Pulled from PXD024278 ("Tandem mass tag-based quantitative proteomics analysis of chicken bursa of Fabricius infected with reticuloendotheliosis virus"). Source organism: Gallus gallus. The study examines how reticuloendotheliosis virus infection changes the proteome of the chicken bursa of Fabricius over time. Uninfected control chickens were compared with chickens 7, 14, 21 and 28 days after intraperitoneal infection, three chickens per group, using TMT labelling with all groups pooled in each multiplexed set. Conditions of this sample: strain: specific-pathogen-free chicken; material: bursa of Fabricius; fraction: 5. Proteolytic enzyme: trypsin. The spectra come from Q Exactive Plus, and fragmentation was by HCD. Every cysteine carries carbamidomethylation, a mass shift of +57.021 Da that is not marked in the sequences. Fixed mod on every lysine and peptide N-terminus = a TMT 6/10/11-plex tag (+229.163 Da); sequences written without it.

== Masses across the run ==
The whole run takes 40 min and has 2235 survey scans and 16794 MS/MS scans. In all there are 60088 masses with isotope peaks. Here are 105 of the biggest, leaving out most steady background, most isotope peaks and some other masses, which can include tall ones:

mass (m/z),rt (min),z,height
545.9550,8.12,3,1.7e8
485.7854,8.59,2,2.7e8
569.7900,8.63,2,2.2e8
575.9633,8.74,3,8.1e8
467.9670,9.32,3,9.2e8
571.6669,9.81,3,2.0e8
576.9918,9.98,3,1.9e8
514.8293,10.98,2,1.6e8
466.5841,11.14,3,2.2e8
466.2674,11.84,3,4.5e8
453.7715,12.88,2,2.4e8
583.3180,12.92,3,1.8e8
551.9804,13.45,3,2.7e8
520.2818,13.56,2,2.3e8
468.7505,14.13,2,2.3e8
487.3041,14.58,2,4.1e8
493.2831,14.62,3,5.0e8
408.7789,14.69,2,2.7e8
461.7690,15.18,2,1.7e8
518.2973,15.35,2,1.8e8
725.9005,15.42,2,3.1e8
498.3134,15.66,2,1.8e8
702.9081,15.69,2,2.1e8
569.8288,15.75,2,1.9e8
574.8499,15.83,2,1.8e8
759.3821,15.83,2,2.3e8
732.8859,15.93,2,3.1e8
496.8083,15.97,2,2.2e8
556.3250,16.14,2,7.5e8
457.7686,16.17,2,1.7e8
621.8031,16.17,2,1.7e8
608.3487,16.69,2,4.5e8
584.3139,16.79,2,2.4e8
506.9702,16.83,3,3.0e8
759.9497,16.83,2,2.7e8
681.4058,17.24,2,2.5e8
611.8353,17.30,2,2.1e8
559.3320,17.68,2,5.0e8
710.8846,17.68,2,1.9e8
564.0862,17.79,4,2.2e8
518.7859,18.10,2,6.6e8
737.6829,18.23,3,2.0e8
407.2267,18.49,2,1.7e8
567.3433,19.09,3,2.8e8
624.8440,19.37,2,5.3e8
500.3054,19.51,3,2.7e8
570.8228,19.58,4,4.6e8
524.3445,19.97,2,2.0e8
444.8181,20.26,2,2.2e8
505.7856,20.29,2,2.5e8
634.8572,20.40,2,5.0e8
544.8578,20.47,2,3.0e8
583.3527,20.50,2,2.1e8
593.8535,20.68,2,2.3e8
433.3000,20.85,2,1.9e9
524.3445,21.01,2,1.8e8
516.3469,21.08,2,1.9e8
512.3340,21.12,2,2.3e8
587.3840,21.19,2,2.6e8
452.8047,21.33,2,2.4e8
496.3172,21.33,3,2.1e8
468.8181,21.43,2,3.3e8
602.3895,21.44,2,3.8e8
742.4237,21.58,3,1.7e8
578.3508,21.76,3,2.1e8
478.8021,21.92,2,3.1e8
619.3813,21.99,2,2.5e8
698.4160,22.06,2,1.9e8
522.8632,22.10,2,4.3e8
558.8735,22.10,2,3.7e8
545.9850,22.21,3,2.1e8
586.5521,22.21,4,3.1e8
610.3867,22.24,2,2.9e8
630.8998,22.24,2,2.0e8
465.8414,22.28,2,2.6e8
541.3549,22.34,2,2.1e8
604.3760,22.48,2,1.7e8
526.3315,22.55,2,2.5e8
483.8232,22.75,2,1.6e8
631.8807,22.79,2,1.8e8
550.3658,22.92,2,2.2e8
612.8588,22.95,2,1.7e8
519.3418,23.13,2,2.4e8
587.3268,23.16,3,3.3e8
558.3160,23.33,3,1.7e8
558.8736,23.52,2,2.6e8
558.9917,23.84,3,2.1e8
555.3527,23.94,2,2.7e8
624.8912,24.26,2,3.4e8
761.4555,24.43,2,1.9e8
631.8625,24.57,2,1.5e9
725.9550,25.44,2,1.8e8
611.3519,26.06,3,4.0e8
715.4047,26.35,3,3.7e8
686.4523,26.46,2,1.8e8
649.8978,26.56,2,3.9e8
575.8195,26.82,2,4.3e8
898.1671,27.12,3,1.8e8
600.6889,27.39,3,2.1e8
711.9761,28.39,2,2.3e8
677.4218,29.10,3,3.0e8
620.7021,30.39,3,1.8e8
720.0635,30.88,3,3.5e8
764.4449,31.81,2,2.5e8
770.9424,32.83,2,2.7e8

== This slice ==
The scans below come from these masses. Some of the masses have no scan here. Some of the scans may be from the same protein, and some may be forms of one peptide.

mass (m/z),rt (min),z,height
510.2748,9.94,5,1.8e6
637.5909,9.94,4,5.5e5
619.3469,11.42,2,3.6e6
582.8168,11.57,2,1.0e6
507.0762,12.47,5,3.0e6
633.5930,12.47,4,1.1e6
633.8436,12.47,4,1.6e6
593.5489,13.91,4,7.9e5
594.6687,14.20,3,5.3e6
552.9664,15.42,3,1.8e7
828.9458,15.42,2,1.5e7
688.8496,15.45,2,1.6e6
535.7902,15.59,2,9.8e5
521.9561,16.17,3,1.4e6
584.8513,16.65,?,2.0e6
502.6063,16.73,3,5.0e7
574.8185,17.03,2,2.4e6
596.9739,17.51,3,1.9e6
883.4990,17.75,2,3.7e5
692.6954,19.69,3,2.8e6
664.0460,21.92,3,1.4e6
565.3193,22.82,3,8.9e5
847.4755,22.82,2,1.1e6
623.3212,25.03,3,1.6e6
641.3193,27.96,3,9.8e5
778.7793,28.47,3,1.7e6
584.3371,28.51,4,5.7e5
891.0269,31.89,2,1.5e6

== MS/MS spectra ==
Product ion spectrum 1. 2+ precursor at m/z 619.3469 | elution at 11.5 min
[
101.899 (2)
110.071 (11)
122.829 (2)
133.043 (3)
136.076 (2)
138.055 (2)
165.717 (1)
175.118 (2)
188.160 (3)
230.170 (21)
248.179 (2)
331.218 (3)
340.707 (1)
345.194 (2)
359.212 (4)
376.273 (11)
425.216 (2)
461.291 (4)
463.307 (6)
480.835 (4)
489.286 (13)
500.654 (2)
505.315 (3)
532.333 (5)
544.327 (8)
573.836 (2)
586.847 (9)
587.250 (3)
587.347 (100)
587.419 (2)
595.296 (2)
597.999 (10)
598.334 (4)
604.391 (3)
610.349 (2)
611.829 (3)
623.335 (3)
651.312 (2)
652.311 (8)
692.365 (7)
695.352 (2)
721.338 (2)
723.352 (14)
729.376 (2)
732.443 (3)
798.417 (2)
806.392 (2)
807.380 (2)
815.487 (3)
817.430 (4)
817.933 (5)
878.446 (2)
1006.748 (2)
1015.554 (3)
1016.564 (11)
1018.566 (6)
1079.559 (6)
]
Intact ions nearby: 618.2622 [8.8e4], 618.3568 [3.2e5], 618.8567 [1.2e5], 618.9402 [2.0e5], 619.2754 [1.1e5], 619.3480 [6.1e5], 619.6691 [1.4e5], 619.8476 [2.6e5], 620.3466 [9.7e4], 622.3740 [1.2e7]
Suggested sequence: EM[Oxidation]GAVEK
Confidence in the match: leaning
Source protein: Structural maintenance of chromosomes protein (SMC1, Q8AWB7), if the peptide is right
Annotated peaks:
- y1, 376.273
- y2, 505.315
- y3, 604.391
- y5, 732.443
- b1, 359.212
- b6-CH4SO, 798.417
- a1, 331.218
- precursor-CH4SO 2+, 587.347
- precursor-H2O 2+, 610.349
- tag ion, 230.170

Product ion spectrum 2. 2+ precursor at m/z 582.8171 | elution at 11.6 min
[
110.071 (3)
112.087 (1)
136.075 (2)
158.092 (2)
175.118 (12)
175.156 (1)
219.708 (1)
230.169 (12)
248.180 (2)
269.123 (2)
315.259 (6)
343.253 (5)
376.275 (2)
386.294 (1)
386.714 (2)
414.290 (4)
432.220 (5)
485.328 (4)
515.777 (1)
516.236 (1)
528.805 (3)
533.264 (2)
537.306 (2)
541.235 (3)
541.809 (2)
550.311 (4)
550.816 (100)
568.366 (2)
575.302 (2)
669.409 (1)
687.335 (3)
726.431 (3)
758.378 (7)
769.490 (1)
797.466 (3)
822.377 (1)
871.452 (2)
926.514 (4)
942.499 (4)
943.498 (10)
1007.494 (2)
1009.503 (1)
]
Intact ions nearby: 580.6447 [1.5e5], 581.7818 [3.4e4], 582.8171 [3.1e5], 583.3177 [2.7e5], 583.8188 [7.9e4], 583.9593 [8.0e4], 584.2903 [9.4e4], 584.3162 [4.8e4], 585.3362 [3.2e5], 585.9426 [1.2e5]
Suggested sequence: LAAM[Oxidation]TGAER
Confidence in the match: confident
Source protein: mRNA m(6)A methyltransferase (METTL3, A0A8V0XKP3)
Annotated peaks:
- y1, 175.118
- y4, 432.220
- y5, 533.264
- y8, 822.377
- b1, 343.253
- b2, 414.290
- b3, 485.328
- y1-NH3, 158.092
- y5-NH3, 516.236
- y7-CH4SO, 687.335
- y8-CH4SO, 758.378
- b4-CH4SO, 568.366
- b5-CH4SO, 669.409
- b6-CH4SO, 726.431
- b7-CH4SO, 797.466
- b8-CH4SO, 926.514
- a1, 315.259
- a2, 386.294
- precursor-CH4SO 2+, 550.816
- imm R-NH3, 112.087
- tag ion, 230.169

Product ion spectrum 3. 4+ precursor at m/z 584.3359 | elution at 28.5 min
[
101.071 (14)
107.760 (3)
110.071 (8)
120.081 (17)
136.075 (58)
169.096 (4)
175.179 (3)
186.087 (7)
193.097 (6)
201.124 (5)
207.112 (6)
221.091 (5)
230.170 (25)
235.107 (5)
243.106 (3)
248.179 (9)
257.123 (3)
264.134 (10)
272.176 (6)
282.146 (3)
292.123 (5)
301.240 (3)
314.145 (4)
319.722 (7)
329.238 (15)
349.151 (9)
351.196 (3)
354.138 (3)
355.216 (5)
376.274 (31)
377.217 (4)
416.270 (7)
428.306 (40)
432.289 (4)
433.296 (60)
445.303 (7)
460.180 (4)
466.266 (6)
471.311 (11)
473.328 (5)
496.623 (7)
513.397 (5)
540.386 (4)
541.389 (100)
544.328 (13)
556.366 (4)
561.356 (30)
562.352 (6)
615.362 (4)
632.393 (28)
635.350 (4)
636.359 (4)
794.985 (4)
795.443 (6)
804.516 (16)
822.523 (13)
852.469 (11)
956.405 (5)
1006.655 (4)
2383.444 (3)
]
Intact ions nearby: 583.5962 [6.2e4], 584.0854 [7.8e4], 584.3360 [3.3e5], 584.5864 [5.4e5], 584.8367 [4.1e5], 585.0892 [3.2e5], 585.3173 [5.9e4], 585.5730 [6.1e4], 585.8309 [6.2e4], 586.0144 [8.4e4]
Suggested sequence: VVIPPSLAYGQQGYAQGK
Confidence in the match: confident
Source protein: peptidylprolyl isomerase (FKBP7, A0A8V1A0X8)
Annotated peaks:
- y1, 376.274
- y2, 433.296
- y3, 561.356
- y4, 632.393
- y5, 795.443
- y6, 852.469
- b1, 329.238
- b2, 428.306
- b3, 541.389
- b6, 822.523
- b8, 1006.655
- y2-NH3, 416.270
- y3-NH3, 544.328
- y4-NH3, 615.362
- b6-H2O, 804.516
- a1, 301.240
- a3, 513.397
- int GQ, 186.087
- int YG-CO, 193.097
- int SL, 201.124
- int AY-CO, 207.112
- int YG, 221.091
- int AY, 235.107
- int QQ, 257.123
- int PPS-H2O, 264.134
- int PPS, 282.146
- int GQQ, 314.145
- int YGQ, 349.151
- int PPSLA, 466.266
- imm Q, 101.071
- imm Y, 136.075
- tag ion, 230.170

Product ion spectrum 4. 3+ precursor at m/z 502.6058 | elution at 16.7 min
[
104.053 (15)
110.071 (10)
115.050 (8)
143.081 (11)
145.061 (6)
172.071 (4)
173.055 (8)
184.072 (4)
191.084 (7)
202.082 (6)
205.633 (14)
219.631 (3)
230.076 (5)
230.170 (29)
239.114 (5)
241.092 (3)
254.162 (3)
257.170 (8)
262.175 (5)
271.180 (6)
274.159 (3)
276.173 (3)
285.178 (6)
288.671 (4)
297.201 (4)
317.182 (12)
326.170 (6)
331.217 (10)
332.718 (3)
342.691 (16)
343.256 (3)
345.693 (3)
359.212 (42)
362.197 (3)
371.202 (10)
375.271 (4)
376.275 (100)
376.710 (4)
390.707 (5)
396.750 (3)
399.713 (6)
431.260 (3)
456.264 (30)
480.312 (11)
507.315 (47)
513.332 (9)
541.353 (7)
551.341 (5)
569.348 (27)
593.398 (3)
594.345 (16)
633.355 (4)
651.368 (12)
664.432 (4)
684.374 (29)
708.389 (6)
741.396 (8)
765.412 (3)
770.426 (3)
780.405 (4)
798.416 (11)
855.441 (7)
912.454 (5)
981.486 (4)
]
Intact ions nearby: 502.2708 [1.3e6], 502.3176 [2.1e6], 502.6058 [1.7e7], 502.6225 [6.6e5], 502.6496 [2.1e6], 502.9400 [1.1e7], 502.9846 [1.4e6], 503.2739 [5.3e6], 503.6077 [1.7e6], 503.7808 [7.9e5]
Suggested sequence: no reliable match

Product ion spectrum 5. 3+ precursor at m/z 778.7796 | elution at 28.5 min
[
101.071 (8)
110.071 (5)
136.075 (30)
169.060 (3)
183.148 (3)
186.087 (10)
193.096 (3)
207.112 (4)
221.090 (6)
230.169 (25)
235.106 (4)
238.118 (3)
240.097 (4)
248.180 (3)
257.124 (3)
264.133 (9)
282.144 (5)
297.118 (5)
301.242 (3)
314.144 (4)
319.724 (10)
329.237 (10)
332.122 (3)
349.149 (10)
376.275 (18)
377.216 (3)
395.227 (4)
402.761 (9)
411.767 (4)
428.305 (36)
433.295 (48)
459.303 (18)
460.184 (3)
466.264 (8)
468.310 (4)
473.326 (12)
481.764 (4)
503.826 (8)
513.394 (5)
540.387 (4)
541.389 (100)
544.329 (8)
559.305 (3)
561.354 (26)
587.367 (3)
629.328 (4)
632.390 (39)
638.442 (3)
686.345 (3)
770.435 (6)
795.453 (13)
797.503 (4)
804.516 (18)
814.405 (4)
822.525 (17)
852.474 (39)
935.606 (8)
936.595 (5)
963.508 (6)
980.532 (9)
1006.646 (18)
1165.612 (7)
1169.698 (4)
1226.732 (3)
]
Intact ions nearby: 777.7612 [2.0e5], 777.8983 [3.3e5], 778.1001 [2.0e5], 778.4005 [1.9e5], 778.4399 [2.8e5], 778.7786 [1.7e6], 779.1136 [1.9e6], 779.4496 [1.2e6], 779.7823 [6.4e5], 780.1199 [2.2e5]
The same neutral mass as scan 3, at another charge and at about the same time. The peaks in common include that scan's b6, b8, y1, y2, y3, y4, y5 and y6.
Suggested sequence: VVIPPSLAYGQQGYAQGK
Confidence in the match: confident
Source protein: peptidylprolyl isomerase (FKBP7, A0A8V1A0X8)
Annotated peaks:
- y1, 376.275
- y2, 433.295
- y3, 561.354
- y4, 632.390
- y5, 795.453
- y6, 852.474
- y7, 980.532
- y9, 1165.612
- b1, 329.237
- b2, 428.305
- b3, 541.389
- b4, 638.442
- b6, 822.525
- b7, 935.606
- b8, 1006.646
- b9, 1169.698
- b10, 1226.732
- y3-NH3, 544.329
- y7-NH3, 963.508
- b6-H2O, 804.516
- a1, 301.242
- a3, 513.394
- int GQ, 186.087
- int YG-CO, 193.096
- int AY-CO, 207.112
- int YG, 221.090
- int AY, 235.106
- int QQ, 257.124
- int PPS-H2O, 264.133
- int PPS, 282.144
- int GQQ, 314.144
- int YGQ, 349.149
- int IPPS, 395.227
- int PPSLA, 466.264
- int PPSLAY, 629.328
- imm Q, 101.071
- imm Y, 136.075
- tag ion, 230.169

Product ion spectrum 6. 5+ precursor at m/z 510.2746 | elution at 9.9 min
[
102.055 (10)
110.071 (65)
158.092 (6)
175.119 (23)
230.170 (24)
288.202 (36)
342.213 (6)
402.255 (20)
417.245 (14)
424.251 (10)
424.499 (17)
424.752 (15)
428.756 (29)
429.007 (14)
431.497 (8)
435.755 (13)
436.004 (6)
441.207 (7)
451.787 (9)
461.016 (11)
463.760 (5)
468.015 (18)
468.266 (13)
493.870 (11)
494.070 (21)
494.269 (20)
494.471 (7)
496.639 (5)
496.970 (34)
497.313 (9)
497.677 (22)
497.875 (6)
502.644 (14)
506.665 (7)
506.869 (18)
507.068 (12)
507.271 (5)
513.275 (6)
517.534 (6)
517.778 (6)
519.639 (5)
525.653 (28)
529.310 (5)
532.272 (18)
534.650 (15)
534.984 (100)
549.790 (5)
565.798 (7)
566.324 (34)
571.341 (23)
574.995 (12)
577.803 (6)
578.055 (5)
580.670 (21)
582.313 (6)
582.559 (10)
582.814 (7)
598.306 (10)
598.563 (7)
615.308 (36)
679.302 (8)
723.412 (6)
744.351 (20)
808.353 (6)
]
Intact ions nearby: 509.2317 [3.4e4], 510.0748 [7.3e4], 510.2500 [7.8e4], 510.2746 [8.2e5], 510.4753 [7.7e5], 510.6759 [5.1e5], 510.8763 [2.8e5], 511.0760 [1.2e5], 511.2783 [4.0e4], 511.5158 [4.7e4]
Suggested sequence: KSEVNDKNHEM[Oxidation]DEIR
Confidence in the match: confident
Source protein: Structural maintenance of chromosomes protein (SMC1, Q8AWB7)
Annotated peaks:
- y1, 175.119
- y2, 288.202
- y3, 417.245
- y4, 532.272
- y5, 679.302
- y6, 808.353
- b3 2+, 402.255
- b4 2+, 451.787
- b6 2+, 566.324
- b7 3+, 496.970
- b8 3+, 534.984
- b9 3+, 580.670
- y1-NH3, 158.092
- y5-CH4SO, 615.308
- y6-CH4SO, 744.351
- precursor-NH3 5+, 506.869
- imm E, 102.055
- imm H, 110.071
- tag ion, 230.170
- precursor-NH3 5+ M+1, 507.068
- precursor-NH3 5+ M+2, 507.271

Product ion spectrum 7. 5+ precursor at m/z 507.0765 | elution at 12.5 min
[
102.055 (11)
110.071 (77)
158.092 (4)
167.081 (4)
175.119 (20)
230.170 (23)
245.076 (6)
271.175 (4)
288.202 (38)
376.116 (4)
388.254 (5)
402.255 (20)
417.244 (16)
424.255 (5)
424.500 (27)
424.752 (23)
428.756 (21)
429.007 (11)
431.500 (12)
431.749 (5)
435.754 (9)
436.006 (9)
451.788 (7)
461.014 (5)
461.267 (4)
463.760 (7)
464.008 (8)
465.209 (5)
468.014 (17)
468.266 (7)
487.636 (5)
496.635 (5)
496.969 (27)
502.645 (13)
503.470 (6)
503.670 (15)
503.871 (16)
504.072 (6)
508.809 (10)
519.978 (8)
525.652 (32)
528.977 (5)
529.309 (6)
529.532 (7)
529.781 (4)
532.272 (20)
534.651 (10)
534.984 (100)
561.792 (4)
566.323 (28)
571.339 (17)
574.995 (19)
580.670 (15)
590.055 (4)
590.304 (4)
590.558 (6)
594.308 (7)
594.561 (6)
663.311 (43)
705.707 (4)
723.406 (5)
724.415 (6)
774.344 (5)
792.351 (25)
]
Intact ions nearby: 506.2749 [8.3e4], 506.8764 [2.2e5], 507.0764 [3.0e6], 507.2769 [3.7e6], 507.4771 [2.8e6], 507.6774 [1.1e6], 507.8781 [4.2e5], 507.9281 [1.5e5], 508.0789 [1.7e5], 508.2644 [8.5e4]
Relative to scan 6, this peptide measures about 15.99 Da lighter. Recurring here: scan 6's b6 2+, b7 3+, b8 3+, b9 3+, y1, y2, y3 and y4. Shifted by that mass: scan 6's y5 to 663.311, y6 to 792.351.
Suggested sequence: KSEVNDKNHEMDEIR
Confidence in the match: confident
Source protein: Structural maintenance of chromosomes protein (SMC1, Q8AWB7)
Annotated peaks:
- y1, 175.119
- y2, 288.202
- y3, 417.244
- y4, 532.272
- y5, 663.311
- y6, 792.351
- y7 2+, 465.209
- b3 2+, 402.255
- b4 2+, 451.788
- b5 2+, 508.809
- b6 2+, 566.323
- b7 3+, 496.969
- b8 3+, 534.984
- b9 3+, 580.670
- b12 3+, 705.707
- y1-NH3, 158.092
- y2-NH3, 271.175
- y6-H2O, 774.344
- precursor-H2O 5+, 503.470
- precursor-NH3 5+, 503.670
- int DE, 245.076
- int EMD, 376.116
- imm E, 102.055
- imm H, 110.071
- tag ion, 230.170
- precursor-NH3 5+ M+1, 503.871
- precursor-NH3 5+ M+2, 504.072

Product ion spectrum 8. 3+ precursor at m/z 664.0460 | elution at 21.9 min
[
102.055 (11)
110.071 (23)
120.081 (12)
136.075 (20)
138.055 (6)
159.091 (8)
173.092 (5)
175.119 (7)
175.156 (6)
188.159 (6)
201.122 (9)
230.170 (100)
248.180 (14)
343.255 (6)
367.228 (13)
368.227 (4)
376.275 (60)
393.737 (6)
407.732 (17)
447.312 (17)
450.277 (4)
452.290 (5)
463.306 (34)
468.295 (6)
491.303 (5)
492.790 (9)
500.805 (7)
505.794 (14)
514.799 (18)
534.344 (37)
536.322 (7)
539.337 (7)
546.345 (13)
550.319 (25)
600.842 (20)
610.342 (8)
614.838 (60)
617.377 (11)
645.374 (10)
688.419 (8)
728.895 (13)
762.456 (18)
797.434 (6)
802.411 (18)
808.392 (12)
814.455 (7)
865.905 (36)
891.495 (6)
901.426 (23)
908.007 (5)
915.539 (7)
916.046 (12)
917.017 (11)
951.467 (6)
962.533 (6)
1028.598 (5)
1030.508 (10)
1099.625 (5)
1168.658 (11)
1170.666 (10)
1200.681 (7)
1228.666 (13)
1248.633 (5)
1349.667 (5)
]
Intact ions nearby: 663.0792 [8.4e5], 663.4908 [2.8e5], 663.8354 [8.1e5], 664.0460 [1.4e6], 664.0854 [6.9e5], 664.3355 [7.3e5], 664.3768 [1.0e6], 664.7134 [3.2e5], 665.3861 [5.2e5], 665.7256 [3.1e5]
Suggested sequence: RLEGELTAEVESAK
Confidence in the match: confident
Source protein: Structural maintenance of chromosomes protein (SMC1, Q8AWB7)
Annotated peaks:
- y1, 376.275
- y2, 447.312
- y3, 534.344
- y5, 762.456
- y6, 891.495
- y7, 962.533
- b5, 814.455
- b5 2+, 407.732
- b7, 1028.598
- b7 2+, 514.799
- b8, 1099.625
- b8 2+, 550.319
- b9, 1228.666
- b9 2+, 614.838
- b11 2+, 728.895
- y4-H2O, 645.374
- b5-NH3, 797.434
- b7-H2O 2+, 505.794
- a9, 1200.681
- imm E, 102.055
- tag ion, 230.170
Probable co-eluting peptide: VTGEADVEFATHEDAVAAM[Oxidation]SK (4+, m/z 663.84): y2 463.306, y3 610.342, b6 802.411, b10 1248.633, b11 1349.667

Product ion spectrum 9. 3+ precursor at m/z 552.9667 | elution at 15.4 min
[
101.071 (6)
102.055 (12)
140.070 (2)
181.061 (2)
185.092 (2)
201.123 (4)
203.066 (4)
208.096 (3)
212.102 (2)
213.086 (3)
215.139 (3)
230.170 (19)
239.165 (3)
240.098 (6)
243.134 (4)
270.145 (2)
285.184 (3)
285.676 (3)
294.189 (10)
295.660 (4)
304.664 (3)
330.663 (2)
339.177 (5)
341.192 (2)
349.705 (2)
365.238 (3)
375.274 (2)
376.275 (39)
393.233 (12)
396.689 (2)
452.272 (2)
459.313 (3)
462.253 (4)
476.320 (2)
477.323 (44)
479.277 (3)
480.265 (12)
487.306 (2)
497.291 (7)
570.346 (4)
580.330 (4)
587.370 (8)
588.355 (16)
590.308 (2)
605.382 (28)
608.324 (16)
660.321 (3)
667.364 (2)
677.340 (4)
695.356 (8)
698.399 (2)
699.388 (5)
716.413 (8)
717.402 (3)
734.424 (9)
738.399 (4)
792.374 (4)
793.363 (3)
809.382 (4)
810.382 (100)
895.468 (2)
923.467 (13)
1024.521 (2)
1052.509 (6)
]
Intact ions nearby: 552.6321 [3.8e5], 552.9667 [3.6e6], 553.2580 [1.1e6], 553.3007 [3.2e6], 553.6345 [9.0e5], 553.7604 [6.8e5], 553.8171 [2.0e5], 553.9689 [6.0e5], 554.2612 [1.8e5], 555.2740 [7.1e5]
Suggested sequence: YSQSDLEQTK
Confidence in the match: confident
Source protein: Structural maintenance of chromosomes protein (SMC1, Q8AWB7)
Annotated peaks:
- y1, 376.275
- y2, 477.323
- y2 2+, 239.165
- y3, 605.382
- y4, 734.424
- b1, 393.233
- b2, 480.265
- b3, 608.324
- b4, 695.356
- b5, 810.382
- b6, 923.467
- b7, 1052.509
- y2-H2O, 459.313
- y3-H2O, 587.370
- y3-NH3, 588.355
- y3-H2O 2+, 294.189
- y4-H2O, 716.413
- y4-NH3, 717.402
- b2-H2O, 462.253
- b3-H2O, 590.308
- b4-H2O, 677.340
- b5-H2O, 792.374
- b5-NH3, 793.363
- a1, 365.238
- a2, 452.272
- a3, 580.330
- a4, 667.364
- a6, 895.468
- int SD, 203.066
- int LE-CO, 215.139
- int LE, 243.134
- imm Q, 101.071
- imm E, 102.055
- tag ion, 230.170

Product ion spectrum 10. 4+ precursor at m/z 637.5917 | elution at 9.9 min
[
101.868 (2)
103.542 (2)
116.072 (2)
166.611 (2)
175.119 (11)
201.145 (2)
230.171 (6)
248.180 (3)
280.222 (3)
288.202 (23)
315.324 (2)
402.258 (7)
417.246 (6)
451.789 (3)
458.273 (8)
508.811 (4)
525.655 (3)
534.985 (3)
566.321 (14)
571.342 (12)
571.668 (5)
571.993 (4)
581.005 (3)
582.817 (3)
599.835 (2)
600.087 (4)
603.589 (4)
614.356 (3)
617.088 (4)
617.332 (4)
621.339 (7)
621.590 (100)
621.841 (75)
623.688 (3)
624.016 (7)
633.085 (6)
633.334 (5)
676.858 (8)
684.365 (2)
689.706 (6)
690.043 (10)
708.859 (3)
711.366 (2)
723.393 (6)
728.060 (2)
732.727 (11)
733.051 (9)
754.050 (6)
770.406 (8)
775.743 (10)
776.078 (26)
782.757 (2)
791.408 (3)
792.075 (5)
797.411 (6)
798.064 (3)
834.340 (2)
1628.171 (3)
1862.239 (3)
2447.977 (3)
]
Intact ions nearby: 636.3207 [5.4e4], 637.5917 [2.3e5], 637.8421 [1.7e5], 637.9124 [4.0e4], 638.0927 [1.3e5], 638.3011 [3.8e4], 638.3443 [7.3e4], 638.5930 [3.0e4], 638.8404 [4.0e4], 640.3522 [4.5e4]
Same neutral mass as scan 6, in a different charge state and at about the same time. Shared peaks include that scan's b3 2+, b4 2+, b6 2+, b8 3+, y1, y2 and y3.
Suggested sequence: KSEVNDKNHEM[Oxidation]DEIR
Confidence in the match: confident
Source protein: Structural maintenance of chromosomes protein (SMC1, Q8AWB7)
Annotated peaks:
- y1, 175.119
- y2, 288.202
- y3, 417.246
- y9 2+, 708.859
- b3 2+, 402.258
- b4 2+, 451.789
- b5 2+, 508.811
- b6 2+, 566.321
- b8 3+, 534.985
- b10 3+, 623.688
- b13 3+, 754.050
- y9-CH4SO 2+, 676.858
- precursor-CH4SO 4+, 621.590
- precursor-H2O 4+, 633.085
- precursor-NH3 4+, 633.334
- tag ion, 230.171
- precursor-CH4SO 4+ M+1, 621.841

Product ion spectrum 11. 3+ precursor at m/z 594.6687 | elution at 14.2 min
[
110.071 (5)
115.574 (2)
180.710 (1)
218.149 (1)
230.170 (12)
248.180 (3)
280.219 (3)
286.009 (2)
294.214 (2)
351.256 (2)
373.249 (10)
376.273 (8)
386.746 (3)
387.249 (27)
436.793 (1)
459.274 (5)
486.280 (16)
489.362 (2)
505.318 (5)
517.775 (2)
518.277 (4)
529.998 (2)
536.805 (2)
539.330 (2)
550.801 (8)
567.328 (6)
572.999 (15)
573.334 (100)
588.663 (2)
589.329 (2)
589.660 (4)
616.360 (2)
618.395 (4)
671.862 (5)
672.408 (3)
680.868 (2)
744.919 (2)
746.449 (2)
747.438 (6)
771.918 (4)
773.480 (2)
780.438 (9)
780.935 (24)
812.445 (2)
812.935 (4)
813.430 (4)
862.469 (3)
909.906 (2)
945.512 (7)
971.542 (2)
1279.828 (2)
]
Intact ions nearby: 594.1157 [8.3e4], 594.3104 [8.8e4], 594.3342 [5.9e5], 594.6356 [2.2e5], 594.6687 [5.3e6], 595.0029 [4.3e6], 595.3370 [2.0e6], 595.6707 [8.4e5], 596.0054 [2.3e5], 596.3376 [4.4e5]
Suggested sequence: KADM[Oxidation]DELEK
Confidence in the match: confident
Source protein: Structural maintenance of chromosomes protein (SMC1, Q8AWB7)
Annotated peaks:
- y1, 376.273
- y2, 505.318
- y3, 618.395
- y4, 747.438
- y5, 862.469
- b1 2+, 294.214
- b3, 773.480
- b3 2+, 387.249
- b5 2+, 518.277
- precursor-CH4SO 3+, 573.334
- precursor-H2O 3+, 588.663
- tag ion, 230.170

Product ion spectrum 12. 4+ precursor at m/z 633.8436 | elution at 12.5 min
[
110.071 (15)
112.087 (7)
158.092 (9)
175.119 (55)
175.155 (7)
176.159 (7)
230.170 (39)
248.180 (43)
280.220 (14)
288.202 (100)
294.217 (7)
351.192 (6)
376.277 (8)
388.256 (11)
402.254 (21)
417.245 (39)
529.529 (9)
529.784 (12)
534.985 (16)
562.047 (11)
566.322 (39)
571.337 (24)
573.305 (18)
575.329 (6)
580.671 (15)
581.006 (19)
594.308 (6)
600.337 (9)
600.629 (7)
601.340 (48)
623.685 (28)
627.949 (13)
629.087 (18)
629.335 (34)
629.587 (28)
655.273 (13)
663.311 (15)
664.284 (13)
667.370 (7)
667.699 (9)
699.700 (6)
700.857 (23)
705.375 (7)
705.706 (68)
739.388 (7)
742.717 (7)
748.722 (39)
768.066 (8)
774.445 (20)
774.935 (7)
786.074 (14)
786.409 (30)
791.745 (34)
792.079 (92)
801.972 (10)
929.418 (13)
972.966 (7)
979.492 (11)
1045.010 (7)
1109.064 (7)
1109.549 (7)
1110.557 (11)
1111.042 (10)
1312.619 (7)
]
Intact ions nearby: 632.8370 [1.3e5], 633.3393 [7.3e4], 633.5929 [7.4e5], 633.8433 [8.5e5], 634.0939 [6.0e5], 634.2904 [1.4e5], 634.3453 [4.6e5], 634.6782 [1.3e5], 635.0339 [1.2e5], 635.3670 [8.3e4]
Suggested sequence: KSEVNDKNHEMDEIR picked at isotope +1
Confidence in the match: confident
Source protein: Structural maintenance of chromosomes protein (SMC1, Q8AWB7)
Annotated peaks:
- y1, 175.119
- y2, 288.202
- y3, 417.245
- y5, 663.311
- y7, 929.418
- y9 2+, 700.857
- y14 2+, 972.966
- b1 2+, 294.217
- b3 2+, 402.254
- b6 2+, 566.322
- b8 2+, 801.972
- b8 3+, 534.985
- b9 3+, 580.671
- b10 3+, 623.685
- b11 3+, 667.370
- b12 3+, 705.706
- b13 3+, 748.722
- b14 3+, 786.409
- y1-NH3, 158.092
- precursor-H2O 4+, 629.087
- precursor-NH3 4+, 629.335
- imm H, 110.071
- imm R-NH3, 112.087
- tag ion, 230.170
- b9 3+ M+1, 581.006
- precursor-NH3 4+ M+1, 629.587
- b11 3+ M+1, 667.699

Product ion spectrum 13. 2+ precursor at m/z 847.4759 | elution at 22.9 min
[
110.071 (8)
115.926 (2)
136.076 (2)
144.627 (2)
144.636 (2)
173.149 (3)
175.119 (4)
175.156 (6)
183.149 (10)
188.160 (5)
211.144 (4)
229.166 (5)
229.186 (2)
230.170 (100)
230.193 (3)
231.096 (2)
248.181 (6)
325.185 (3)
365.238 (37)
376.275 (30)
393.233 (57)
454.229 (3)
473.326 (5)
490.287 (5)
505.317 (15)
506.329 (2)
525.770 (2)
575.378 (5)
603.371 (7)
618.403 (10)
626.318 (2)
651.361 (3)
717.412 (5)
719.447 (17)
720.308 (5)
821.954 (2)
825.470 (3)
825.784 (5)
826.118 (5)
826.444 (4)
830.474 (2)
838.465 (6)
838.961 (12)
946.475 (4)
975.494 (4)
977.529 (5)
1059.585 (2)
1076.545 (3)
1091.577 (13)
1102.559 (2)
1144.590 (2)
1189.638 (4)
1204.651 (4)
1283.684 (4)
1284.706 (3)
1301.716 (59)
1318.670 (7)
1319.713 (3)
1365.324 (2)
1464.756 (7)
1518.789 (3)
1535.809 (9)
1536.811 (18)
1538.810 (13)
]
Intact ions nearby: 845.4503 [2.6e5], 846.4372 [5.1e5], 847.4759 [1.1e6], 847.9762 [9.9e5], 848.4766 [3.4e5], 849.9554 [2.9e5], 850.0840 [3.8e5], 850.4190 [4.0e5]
Suggested sequence: YPINEETLEK
Confidence in the match: confident
Source protein: 1-phosphatidylinositol 4,5-bisphosphate phosphodiesterase gamma (PLCG1, A0A8V0ZHR0)
Annotated peaks:
- y1, 376.275
- y2, 505.317
- y3, 618.403
- y4, 719.447
- y6, 977.529
- y7, 1091.577
- y8, 1204.651
- y9, 1301.716
- y9 2+, 651.361
- b1, 393.233
- b2, 490.287
- b3, 603.371
- b4, 717.412
- b6, 975.494
- b7, 1076.545
- b8, 1189.638
- b9, 1318.670
- y5-H2O, 830.474
- a1, 365.238
- a3, 575.378
- precursor-H2O 2+, 838.465
- precursor-NH3 2+, 838.961
- int PI-CO, 183.149
- int PI, 211.144
- int ET, 231.096
- int PIN, 325.185
- int PINE, 454.229
- imm Y, 136.076
- tag ion, 230.170

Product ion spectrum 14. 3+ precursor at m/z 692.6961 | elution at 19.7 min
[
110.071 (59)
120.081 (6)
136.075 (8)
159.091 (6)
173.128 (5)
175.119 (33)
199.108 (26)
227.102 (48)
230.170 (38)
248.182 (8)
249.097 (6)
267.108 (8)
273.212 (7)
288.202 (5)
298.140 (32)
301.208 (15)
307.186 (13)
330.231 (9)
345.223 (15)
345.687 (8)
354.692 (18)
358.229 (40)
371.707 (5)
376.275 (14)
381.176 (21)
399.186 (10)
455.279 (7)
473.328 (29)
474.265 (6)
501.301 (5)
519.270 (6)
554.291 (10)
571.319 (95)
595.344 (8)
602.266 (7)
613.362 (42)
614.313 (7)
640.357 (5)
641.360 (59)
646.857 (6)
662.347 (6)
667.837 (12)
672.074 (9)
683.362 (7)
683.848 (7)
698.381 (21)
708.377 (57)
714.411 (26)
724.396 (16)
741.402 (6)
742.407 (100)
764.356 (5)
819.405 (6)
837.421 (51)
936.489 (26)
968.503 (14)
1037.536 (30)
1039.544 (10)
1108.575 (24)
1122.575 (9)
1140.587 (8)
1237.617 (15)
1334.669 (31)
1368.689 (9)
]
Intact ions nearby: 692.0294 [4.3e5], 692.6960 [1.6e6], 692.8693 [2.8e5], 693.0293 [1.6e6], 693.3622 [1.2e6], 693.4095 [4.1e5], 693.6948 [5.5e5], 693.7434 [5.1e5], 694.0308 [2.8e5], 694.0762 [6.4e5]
Suggested sequence: AGPWTPEATVEHPEAVR
Confidence in the match: confident
Source protein: Betaine--homocysteine S-methyltransferase 2 (BHMT2, A0A8V0YI54)
Annotated peaks:
- y1, 175.119
- y3, 345.223
- y4, 474.265
- y5, 571.319
- y6, 708.377
- y6 2+, 354.692
- y7, 837.421
- y8, 936.489
- y9, 1037.536
- y9 2+, 519.270
- y10, 1108.575
- y11, 1237.617
- y12, 1334.669
- y12 2+, 667.837
- b1, 301.208
- b2, 358.229
- b3, 455.279
- b4, 641.360
- b5, 742.407
- b7, 968.503
- b8, 1039.544
- b9, 1140.587
- b11, 1368.689
- y5-NH3, 554.291
- y6-H2O 2+, 345.687
- y7-H2O, 819.405
- b5-H2O, 724.396
- b9-H2O, 1122.575
- a1, 273.212
- a2, 330.231
- a4, 613.362
- a5, 714.411
- int TP, 199.108
- int PE, 227.102
- int EH-H2O, 249.097
- int EH, 267.108
- int PEA, 298.140
- int TPEA, 399.186
- imm H, 110.071
- imm W, 159.091
- tag ion, 230.170

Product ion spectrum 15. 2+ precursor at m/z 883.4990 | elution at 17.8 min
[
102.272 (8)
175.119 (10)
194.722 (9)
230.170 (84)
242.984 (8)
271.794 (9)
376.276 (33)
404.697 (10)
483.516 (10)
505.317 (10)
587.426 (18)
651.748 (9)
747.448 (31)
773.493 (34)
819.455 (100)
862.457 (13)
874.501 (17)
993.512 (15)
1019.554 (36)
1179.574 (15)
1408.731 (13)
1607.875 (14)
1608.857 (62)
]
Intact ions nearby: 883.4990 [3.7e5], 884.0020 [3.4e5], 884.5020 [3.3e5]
Compared with scan 11, this peptide measures about 16.00 Da lighter. Shared peaks include that scan's b3, y1, y2 and y4.
Suggested sequence: KADMDELEK
Confidence in the match: confident
Source protein: Structural maintenance of chromosomes protein (SMC1, Q8AWB7)
Annotated peaks:
- y1, 376.276
- y2, 505.317
- y4, 747.448
- y6, 993.512
- y8, 1179.574
- b1, 587.426
- b3, 773.493
- b5, 1019.554
- precursor-H2O 2+, 874.501
- tag ion, 230.170

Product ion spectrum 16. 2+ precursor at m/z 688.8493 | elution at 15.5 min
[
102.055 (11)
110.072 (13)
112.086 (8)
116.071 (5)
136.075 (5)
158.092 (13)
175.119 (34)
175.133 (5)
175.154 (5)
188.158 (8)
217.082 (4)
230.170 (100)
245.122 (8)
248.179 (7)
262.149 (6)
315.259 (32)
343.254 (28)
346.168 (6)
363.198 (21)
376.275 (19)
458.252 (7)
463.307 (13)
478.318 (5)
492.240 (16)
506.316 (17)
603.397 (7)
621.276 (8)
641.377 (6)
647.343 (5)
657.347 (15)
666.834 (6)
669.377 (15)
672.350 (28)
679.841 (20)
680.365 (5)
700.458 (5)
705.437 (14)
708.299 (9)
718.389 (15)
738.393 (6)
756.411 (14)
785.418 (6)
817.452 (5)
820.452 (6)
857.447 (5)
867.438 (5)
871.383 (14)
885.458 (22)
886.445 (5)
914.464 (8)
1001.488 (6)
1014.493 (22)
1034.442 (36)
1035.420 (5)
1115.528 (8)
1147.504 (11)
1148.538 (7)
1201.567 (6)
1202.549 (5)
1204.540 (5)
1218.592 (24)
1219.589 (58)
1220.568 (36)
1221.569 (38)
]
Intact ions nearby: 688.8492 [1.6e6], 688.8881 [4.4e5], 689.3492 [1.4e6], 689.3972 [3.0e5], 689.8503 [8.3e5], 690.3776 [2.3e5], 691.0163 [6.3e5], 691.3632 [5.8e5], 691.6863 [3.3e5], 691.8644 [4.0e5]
Suggested sequence: IYYSEETSR
Confidence in the match: confident
Source protein: a variant or close relative of 1-phosphatidylinositol 4,5-bisphosphate phosphodiesterase gamma (PLCG1, A0A8V0ZHR0)
Annotated peaks:
- y1, 175.119
- y2, 262.149
- y3, 363.198
- y4, 492.240
- y5, 621.276
- y7, 871.383
- y8, 1034.442
- b1, 343.254
- b2, 506.316
- b3, 669.377
- b4, 756.411
- b5, 885.458
- b6, 1014.493
- b7, 1115.528
- y1-NH3, 158.092
- y2-NH3, 245.122
- y3-NH3, 346.168
- b4-H2O, 738.393
- b5-H2O, 867.438
- a1, 315.259
- a2, 478.318
- a3, 641.377
- precursor-H2O 2+, 679.841
- int SE, 217.082
- imm E, 102.055
- imm R-NH3, 112.086
- imm Y, 136.075
- tag ion, 230.170

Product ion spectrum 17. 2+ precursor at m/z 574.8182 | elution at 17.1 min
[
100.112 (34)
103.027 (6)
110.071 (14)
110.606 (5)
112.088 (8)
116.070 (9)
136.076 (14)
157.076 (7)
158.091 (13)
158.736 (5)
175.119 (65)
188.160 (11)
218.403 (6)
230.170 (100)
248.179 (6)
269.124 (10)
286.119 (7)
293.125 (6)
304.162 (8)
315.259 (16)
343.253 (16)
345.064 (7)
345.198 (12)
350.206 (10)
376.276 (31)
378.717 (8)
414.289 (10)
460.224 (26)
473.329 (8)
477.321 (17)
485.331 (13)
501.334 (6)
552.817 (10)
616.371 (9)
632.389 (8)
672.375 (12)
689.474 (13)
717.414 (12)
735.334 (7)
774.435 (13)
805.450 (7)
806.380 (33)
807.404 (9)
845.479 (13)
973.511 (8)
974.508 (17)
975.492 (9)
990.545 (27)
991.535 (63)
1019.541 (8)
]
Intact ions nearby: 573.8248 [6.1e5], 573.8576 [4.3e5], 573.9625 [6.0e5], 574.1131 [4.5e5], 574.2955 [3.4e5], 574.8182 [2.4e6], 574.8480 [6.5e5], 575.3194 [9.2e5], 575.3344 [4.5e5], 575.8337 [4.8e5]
Relative to scan 2, the neutral mass is about 16.00 Da lighter. Recurring here: scan 2's b1, b2, b3 and y1. Shifted by that mass: that scan's y8 to 806.380.
Suggested sequence: LAAMTGAER
Confidence in the match: confident
Source protein: mRNA m(6)A methyltransferase (METTL3, A0A8V0XKP3)
Annotated peaks:
- y1, 175.119
- y2, 304.162
- y7, 735.334
- y8, 806.380
- b1, 343.253
- b2, 414.289
- b3, 485.331
- b4, 616.371
- b5, 717.414
- b6, 774.435
- b7, 845.479
- b8, 974.508
- y1-NH3, 158.091
- a1, 315.259
- imm R-NH3, 112.088
- tag ion, 230.170

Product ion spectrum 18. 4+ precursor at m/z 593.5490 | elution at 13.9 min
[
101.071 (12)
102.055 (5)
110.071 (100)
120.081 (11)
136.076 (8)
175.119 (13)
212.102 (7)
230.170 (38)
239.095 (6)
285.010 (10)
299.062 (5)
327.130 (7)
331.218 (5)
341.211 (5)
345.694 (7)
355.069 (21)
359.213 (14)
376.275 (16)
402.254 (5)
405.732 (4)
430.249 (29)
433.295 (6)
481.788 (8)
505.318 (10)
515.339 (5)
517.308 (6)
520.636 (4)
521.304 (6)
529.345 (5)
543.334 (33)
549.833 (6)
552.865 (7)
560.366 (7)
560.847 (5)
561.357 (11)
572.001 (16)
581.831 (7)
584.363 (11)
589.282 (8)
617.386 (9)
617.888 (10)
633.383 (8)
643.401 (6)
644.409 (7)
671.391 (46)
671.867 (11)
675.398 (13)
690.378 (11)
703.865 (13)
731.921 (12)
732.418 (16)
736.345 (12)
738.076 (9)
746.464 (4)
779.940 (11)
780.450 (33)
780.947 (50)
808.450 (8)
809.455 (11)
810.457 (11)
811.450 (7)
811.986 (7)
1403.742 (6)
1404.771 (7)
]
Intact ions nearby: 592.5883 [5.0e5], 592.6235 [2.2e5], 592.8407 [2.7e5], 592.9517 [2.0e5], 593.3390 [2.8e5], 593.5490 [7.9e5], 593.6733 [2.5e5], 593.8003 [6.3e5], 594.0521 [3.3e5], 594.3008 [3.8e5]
Suggested sequence: EM[Oxidation]VKAEEDTQFNYHR
Confidence in the match: confident
Source protein: Structural maintenance of chromosomes protein (SMC1, Q8AWB7)
Annotated peaks:
- y1, 175.119
- y4, 589.282
- y5, 736.345
- b1, 359.213
- b4 2+, 481.788
- b5 2+, 517.308
- b6 2+, 581.831
- b8 2+, 703.865
- a1, 331.218
- imm Q, 101.071
- imm E, 102.055
- imm H, 110.071
- imm F, 120.081
- imm Y, 136.076
- tag ion, 230.170

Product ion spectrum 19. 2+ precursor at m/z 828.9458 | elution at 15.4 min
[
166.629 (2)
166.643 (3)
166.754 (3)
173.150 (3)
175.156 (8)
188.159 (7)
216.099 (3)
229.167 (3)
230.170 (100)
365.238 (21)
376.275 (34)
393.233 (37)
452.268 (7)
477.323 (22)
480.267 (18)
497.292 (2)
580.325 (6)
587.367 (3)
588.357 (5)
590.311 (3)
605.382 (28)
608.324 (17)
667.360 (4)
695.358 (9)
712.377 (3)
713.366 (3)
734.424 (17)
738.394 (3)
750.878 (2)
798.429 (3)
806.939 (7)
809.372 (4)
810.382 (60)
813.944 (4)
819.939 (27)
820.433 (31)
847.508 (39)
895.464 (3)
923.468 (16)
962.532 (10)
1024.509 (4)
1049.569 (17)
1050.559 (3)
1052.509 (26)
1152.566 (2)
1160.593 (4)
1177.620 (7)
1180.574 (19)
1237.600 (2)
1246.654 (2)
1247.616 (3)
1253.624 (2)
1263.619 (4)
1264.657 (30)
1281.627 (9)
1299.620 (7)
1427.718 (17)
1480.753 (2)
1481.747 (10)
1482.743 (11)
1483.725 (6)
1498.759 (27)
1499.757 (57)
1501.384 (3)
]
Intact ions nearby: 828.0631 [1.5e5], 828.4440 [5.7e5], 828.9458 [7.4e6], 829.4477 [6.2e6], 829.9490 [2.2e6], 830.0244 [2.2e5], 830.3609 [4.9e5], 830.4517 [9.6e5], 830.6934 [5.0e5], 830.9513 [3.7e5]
The same neutral mass as scan 9, in a different charge state and at about the same time. The peaks in common include scan 9's b4, b5, b6, b7, y1, y2, y3 and y4.
Suggested sequence: YSQSDLEQTK
Confidence in the match: confident
Source protein: Structural maintenance of chromosomes protein (SMC1, Q8AWB7)
Annotated peaks:
- y1, 376.275
- y2, 477.323
- y3, 605.382
- y4, 734.424
- y5, 847.508
- y6, 962.532
- y7, 1049.569
- y8, 1177.620
- y9, 1264.657
- b1, 393.233
- b2, 480.267
- b3, 608.324
- b4, 695.358
- b5, 810.382
- b6, 923.468
- b7, 1052.509
- b8, 1180.574
- b9, 1281.627
- y3-H2O, 587.367
- y3-NH3, 588.357
- y8-NH3, 1160.593
- y9-H2O, 1246.654
- b3-H2O, 590.311
- a1, 365.238
- a2, 452.268
- a3, 580.325
- a4, 667.360
- a7, 1024.509
- a8, 1152.566
- a9, 1253.624
- precursor-H2O 2+, 819.939
- precursor-NH3 2+, 820.433
- int SQ, 216.099
- tag ion, 230.170

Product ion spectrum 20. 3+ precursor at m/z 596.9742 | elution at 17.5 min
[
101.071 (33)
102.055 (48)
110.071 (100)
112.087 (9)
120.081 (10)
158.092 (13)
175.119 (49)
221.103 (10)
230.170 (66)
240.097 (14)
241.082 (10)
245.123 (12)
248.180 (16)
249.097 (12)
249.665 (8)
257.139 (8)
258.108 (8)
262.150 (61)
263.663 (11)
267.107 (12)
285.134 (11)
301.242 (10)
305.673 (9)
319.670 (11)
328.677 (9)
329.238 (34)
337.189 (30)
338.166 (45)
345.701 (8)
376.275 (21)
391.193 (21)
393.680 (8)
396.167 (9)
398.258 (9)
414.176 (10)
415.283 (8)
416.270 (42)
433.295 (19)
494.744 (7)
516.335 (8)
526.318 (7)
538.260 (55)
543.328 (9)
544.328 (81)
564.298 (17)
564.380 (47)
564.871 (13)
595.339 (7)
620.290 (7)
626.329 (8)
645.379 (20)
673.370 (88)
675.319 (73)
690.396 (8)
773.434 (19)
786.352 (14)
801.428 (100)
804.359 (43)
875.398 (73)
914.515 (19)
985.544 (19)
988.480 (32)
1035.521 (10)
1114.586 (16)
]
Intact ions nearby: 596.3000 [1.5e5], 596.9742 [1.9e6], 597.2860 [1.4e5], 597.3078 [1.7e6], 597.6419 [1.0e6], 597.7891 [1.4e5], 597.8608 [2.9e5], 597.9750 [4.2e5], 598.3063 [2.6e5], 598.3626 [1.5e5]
Suggested sequence: VSQEQLAEHFESR
Confidence in the match: confident
Source protein: 1-phosphatidylinositol 4,5-bisphosphate phosphodiesterase gamma (PLCG1, A0A8V0ZHR0)
Annotated peaks:
- y1, 175.119
- y2, 262.150
- y3, 391.193
- y4, 538.260
- y5, 675.319
- y5 2+, 338.166
- y6, 804.359
- y7, 875.398
- y8, 988.480
- y8 2+, 494.744
- b1, 329.238
- b2, 416.270
- b3, 544.328
- b4, 673.370
- b5, 801.428
- b6, 914.515
- b7, 985.544
- b8, 1114.586
- b9 2+, 626.329
- y1-NH3, 158.092
- y2-NH3, 245.123
- y6-H2O, 786.352
- y6-H2O 2+, 393.680
- b2-H2O, 398.258
- b3-H2O, 526.318
- a1, 301.242
- a3, 516.335
- a4, 645.379
- a5, 773.434
- int QE-H2O, 240.097
- int EH-H2O, 249.097
- int HF-CO, 257.139
- int QE, 258.108
- int EH, 267.107
- int HF, 285.134
- int EHF-H2O, 396.167
- int EHF, 414.176
- imm Q, 101.071
- imm E, 102.055
- imm H, 110.071
- imm R-NH3, 112.087
- imm F, 120.081
- tag ion, 230.170

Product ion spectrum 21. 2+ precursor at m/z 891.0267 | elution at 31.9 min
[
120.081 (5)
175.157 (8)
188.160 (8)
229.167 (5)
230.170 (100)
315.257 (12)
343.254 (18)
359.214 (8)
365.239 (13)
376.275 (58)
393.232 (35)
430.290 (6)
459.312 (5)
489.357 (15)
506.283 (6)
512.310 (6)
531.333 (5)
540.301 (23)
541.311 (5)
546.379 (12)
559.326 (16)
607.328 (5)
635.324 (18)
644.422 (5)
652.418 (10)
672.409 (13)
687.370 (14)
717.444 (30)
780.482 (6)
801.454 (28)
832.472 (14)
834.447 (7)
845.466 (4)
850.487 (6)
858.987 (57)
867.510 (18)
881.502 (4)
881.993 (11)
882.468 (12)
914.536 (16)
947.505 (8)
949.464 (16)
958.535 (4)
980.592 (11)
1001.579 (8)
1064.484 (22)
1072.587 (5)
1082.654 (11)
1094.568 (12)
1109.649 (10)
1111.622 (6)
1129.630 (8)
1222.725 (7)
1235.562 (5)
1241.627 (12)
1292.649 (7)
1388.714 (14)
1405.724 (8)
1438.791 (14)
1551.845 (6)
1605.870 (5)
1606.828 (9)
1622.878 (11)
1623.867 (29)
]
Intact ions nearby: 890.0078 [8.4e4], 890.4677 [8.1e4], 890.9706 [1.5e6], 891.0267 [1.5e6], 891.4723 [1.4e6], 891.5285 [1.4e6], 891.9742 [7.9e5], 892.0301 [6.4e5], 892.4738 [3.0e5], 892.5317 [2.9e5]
Suggested sequence: LSELEISQYLK
Confidence in the match: confident
Source protein: peptidylprolyl isomerase (FKBP7, A0A8V1A0X8)
Annotated peaks:
- y1, 376.275
- y2, 489.357
- y3, 652.418
- y4, 780.482
- y5, 867.510
- y6, 980.592
- y7, 1109.649
- y8, 1222.725
- y10, 1438.791
- b1, 343.254
- b2, 430.290
- b3, 559.326
- b4, 672.409
- b5, 801.454
- b6, 914.536
- b7, 1001.579
- b8, 1129.630
- y5-NH3, 850.487
- b3-H2O, 541.311
- b8-H2O, 1111.622
- a1, 315.257
- a3, 531.333
- tag ion, 230.170

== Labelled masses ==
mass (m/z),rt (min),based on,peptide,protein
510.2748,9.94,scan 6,KSEVNDKNHEM[Oxidation]DEIR,SMC1
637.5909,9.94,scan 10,KSEVNDKNHEM[Oxidation]DEIR,SMC1
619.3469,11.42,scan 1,EM[Oxidation]GAVEK (uncertain),"SMC1, if the peptide is right"
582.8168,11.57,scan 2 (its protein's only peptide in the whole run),LAAM[Oxidation]TGAER,METTL3 (rests on one peptide)
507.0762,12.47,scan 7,KSEVNDKNHEMDEIR,SMC1
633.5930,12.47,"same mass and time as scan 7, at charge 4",KSEVNDKNHEMDEIR,SMC1
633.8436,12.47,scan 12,KSEVNDKNHEMDEIR picked at isotope +1,SMC1
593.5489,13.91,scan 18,EM[Oxidation]VKAEEDTQFNYHR,SMC1
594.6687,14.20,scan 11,KADM[Oxidation]DELEK,SMC1
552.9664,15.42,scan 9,YSQSDLEQTK,SMC1
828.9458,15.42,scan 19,YSQSDLEQTK,SMC1
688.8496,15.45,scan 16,IYYSEETSR,a variant or close relative of PLCG1
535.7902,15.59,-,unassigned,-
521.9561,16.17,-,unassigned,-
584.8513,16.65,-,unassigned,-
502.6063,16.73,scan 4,unassigned,-
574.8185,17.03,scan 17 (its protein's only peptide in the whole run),LAAMTGAER,METTL3 (rests on one peptide)
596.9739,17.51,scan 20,VSQEQLAEHFESR,PLCG1
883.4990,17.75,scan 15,KADMDELEK,SMC1
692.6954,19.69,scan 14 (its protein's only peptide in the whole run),AGPWTPEATVEHPEAVR,BHMT2 (rests on one peptide)
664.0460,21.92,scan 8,RLEGELTAEVESAK,SMC1
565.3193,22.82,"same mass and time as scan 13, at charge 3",YPINEETLEK,PLCG1
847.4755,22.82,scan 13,YPINEETLEK,PLCG1
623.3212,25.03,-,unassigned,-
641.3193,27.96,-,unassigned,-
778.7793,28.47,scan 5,VVIPPSLAYGQQGYAQGK,FKBP7
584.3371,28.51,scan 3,VVIPPSLAYGQQGYAQGK,FKBP7
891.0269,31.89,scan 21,LSELEISQYLK,FKBP7

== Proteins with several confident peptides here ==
- Scans 3, 5 and 21: 2 peptides of peptidylprolyl isomerase (FKBP7, A0A8V1A0X8). These scans cover residues 144-161 and 198-208 of its 255 residues.
- Scans 6, 7, 8, 9, 10, 11, 12, 15, 18 and 19: 5 peptides of Structural maintenance of chromosomes protein (SMC1, Q8AWB7). These scans cover residues 174-188, 330-338, 454-467, 714-723 and 881-895 of its 1234 residues. Scan 1 may belong here too.
- Scans 13, 16 and 20: 3 peptides of 1-phosphatidylinositol 4,5-bisphosphate phosphodiesterase gamma (PLCG1, A0A8V0ZHR0) or of its close relatives.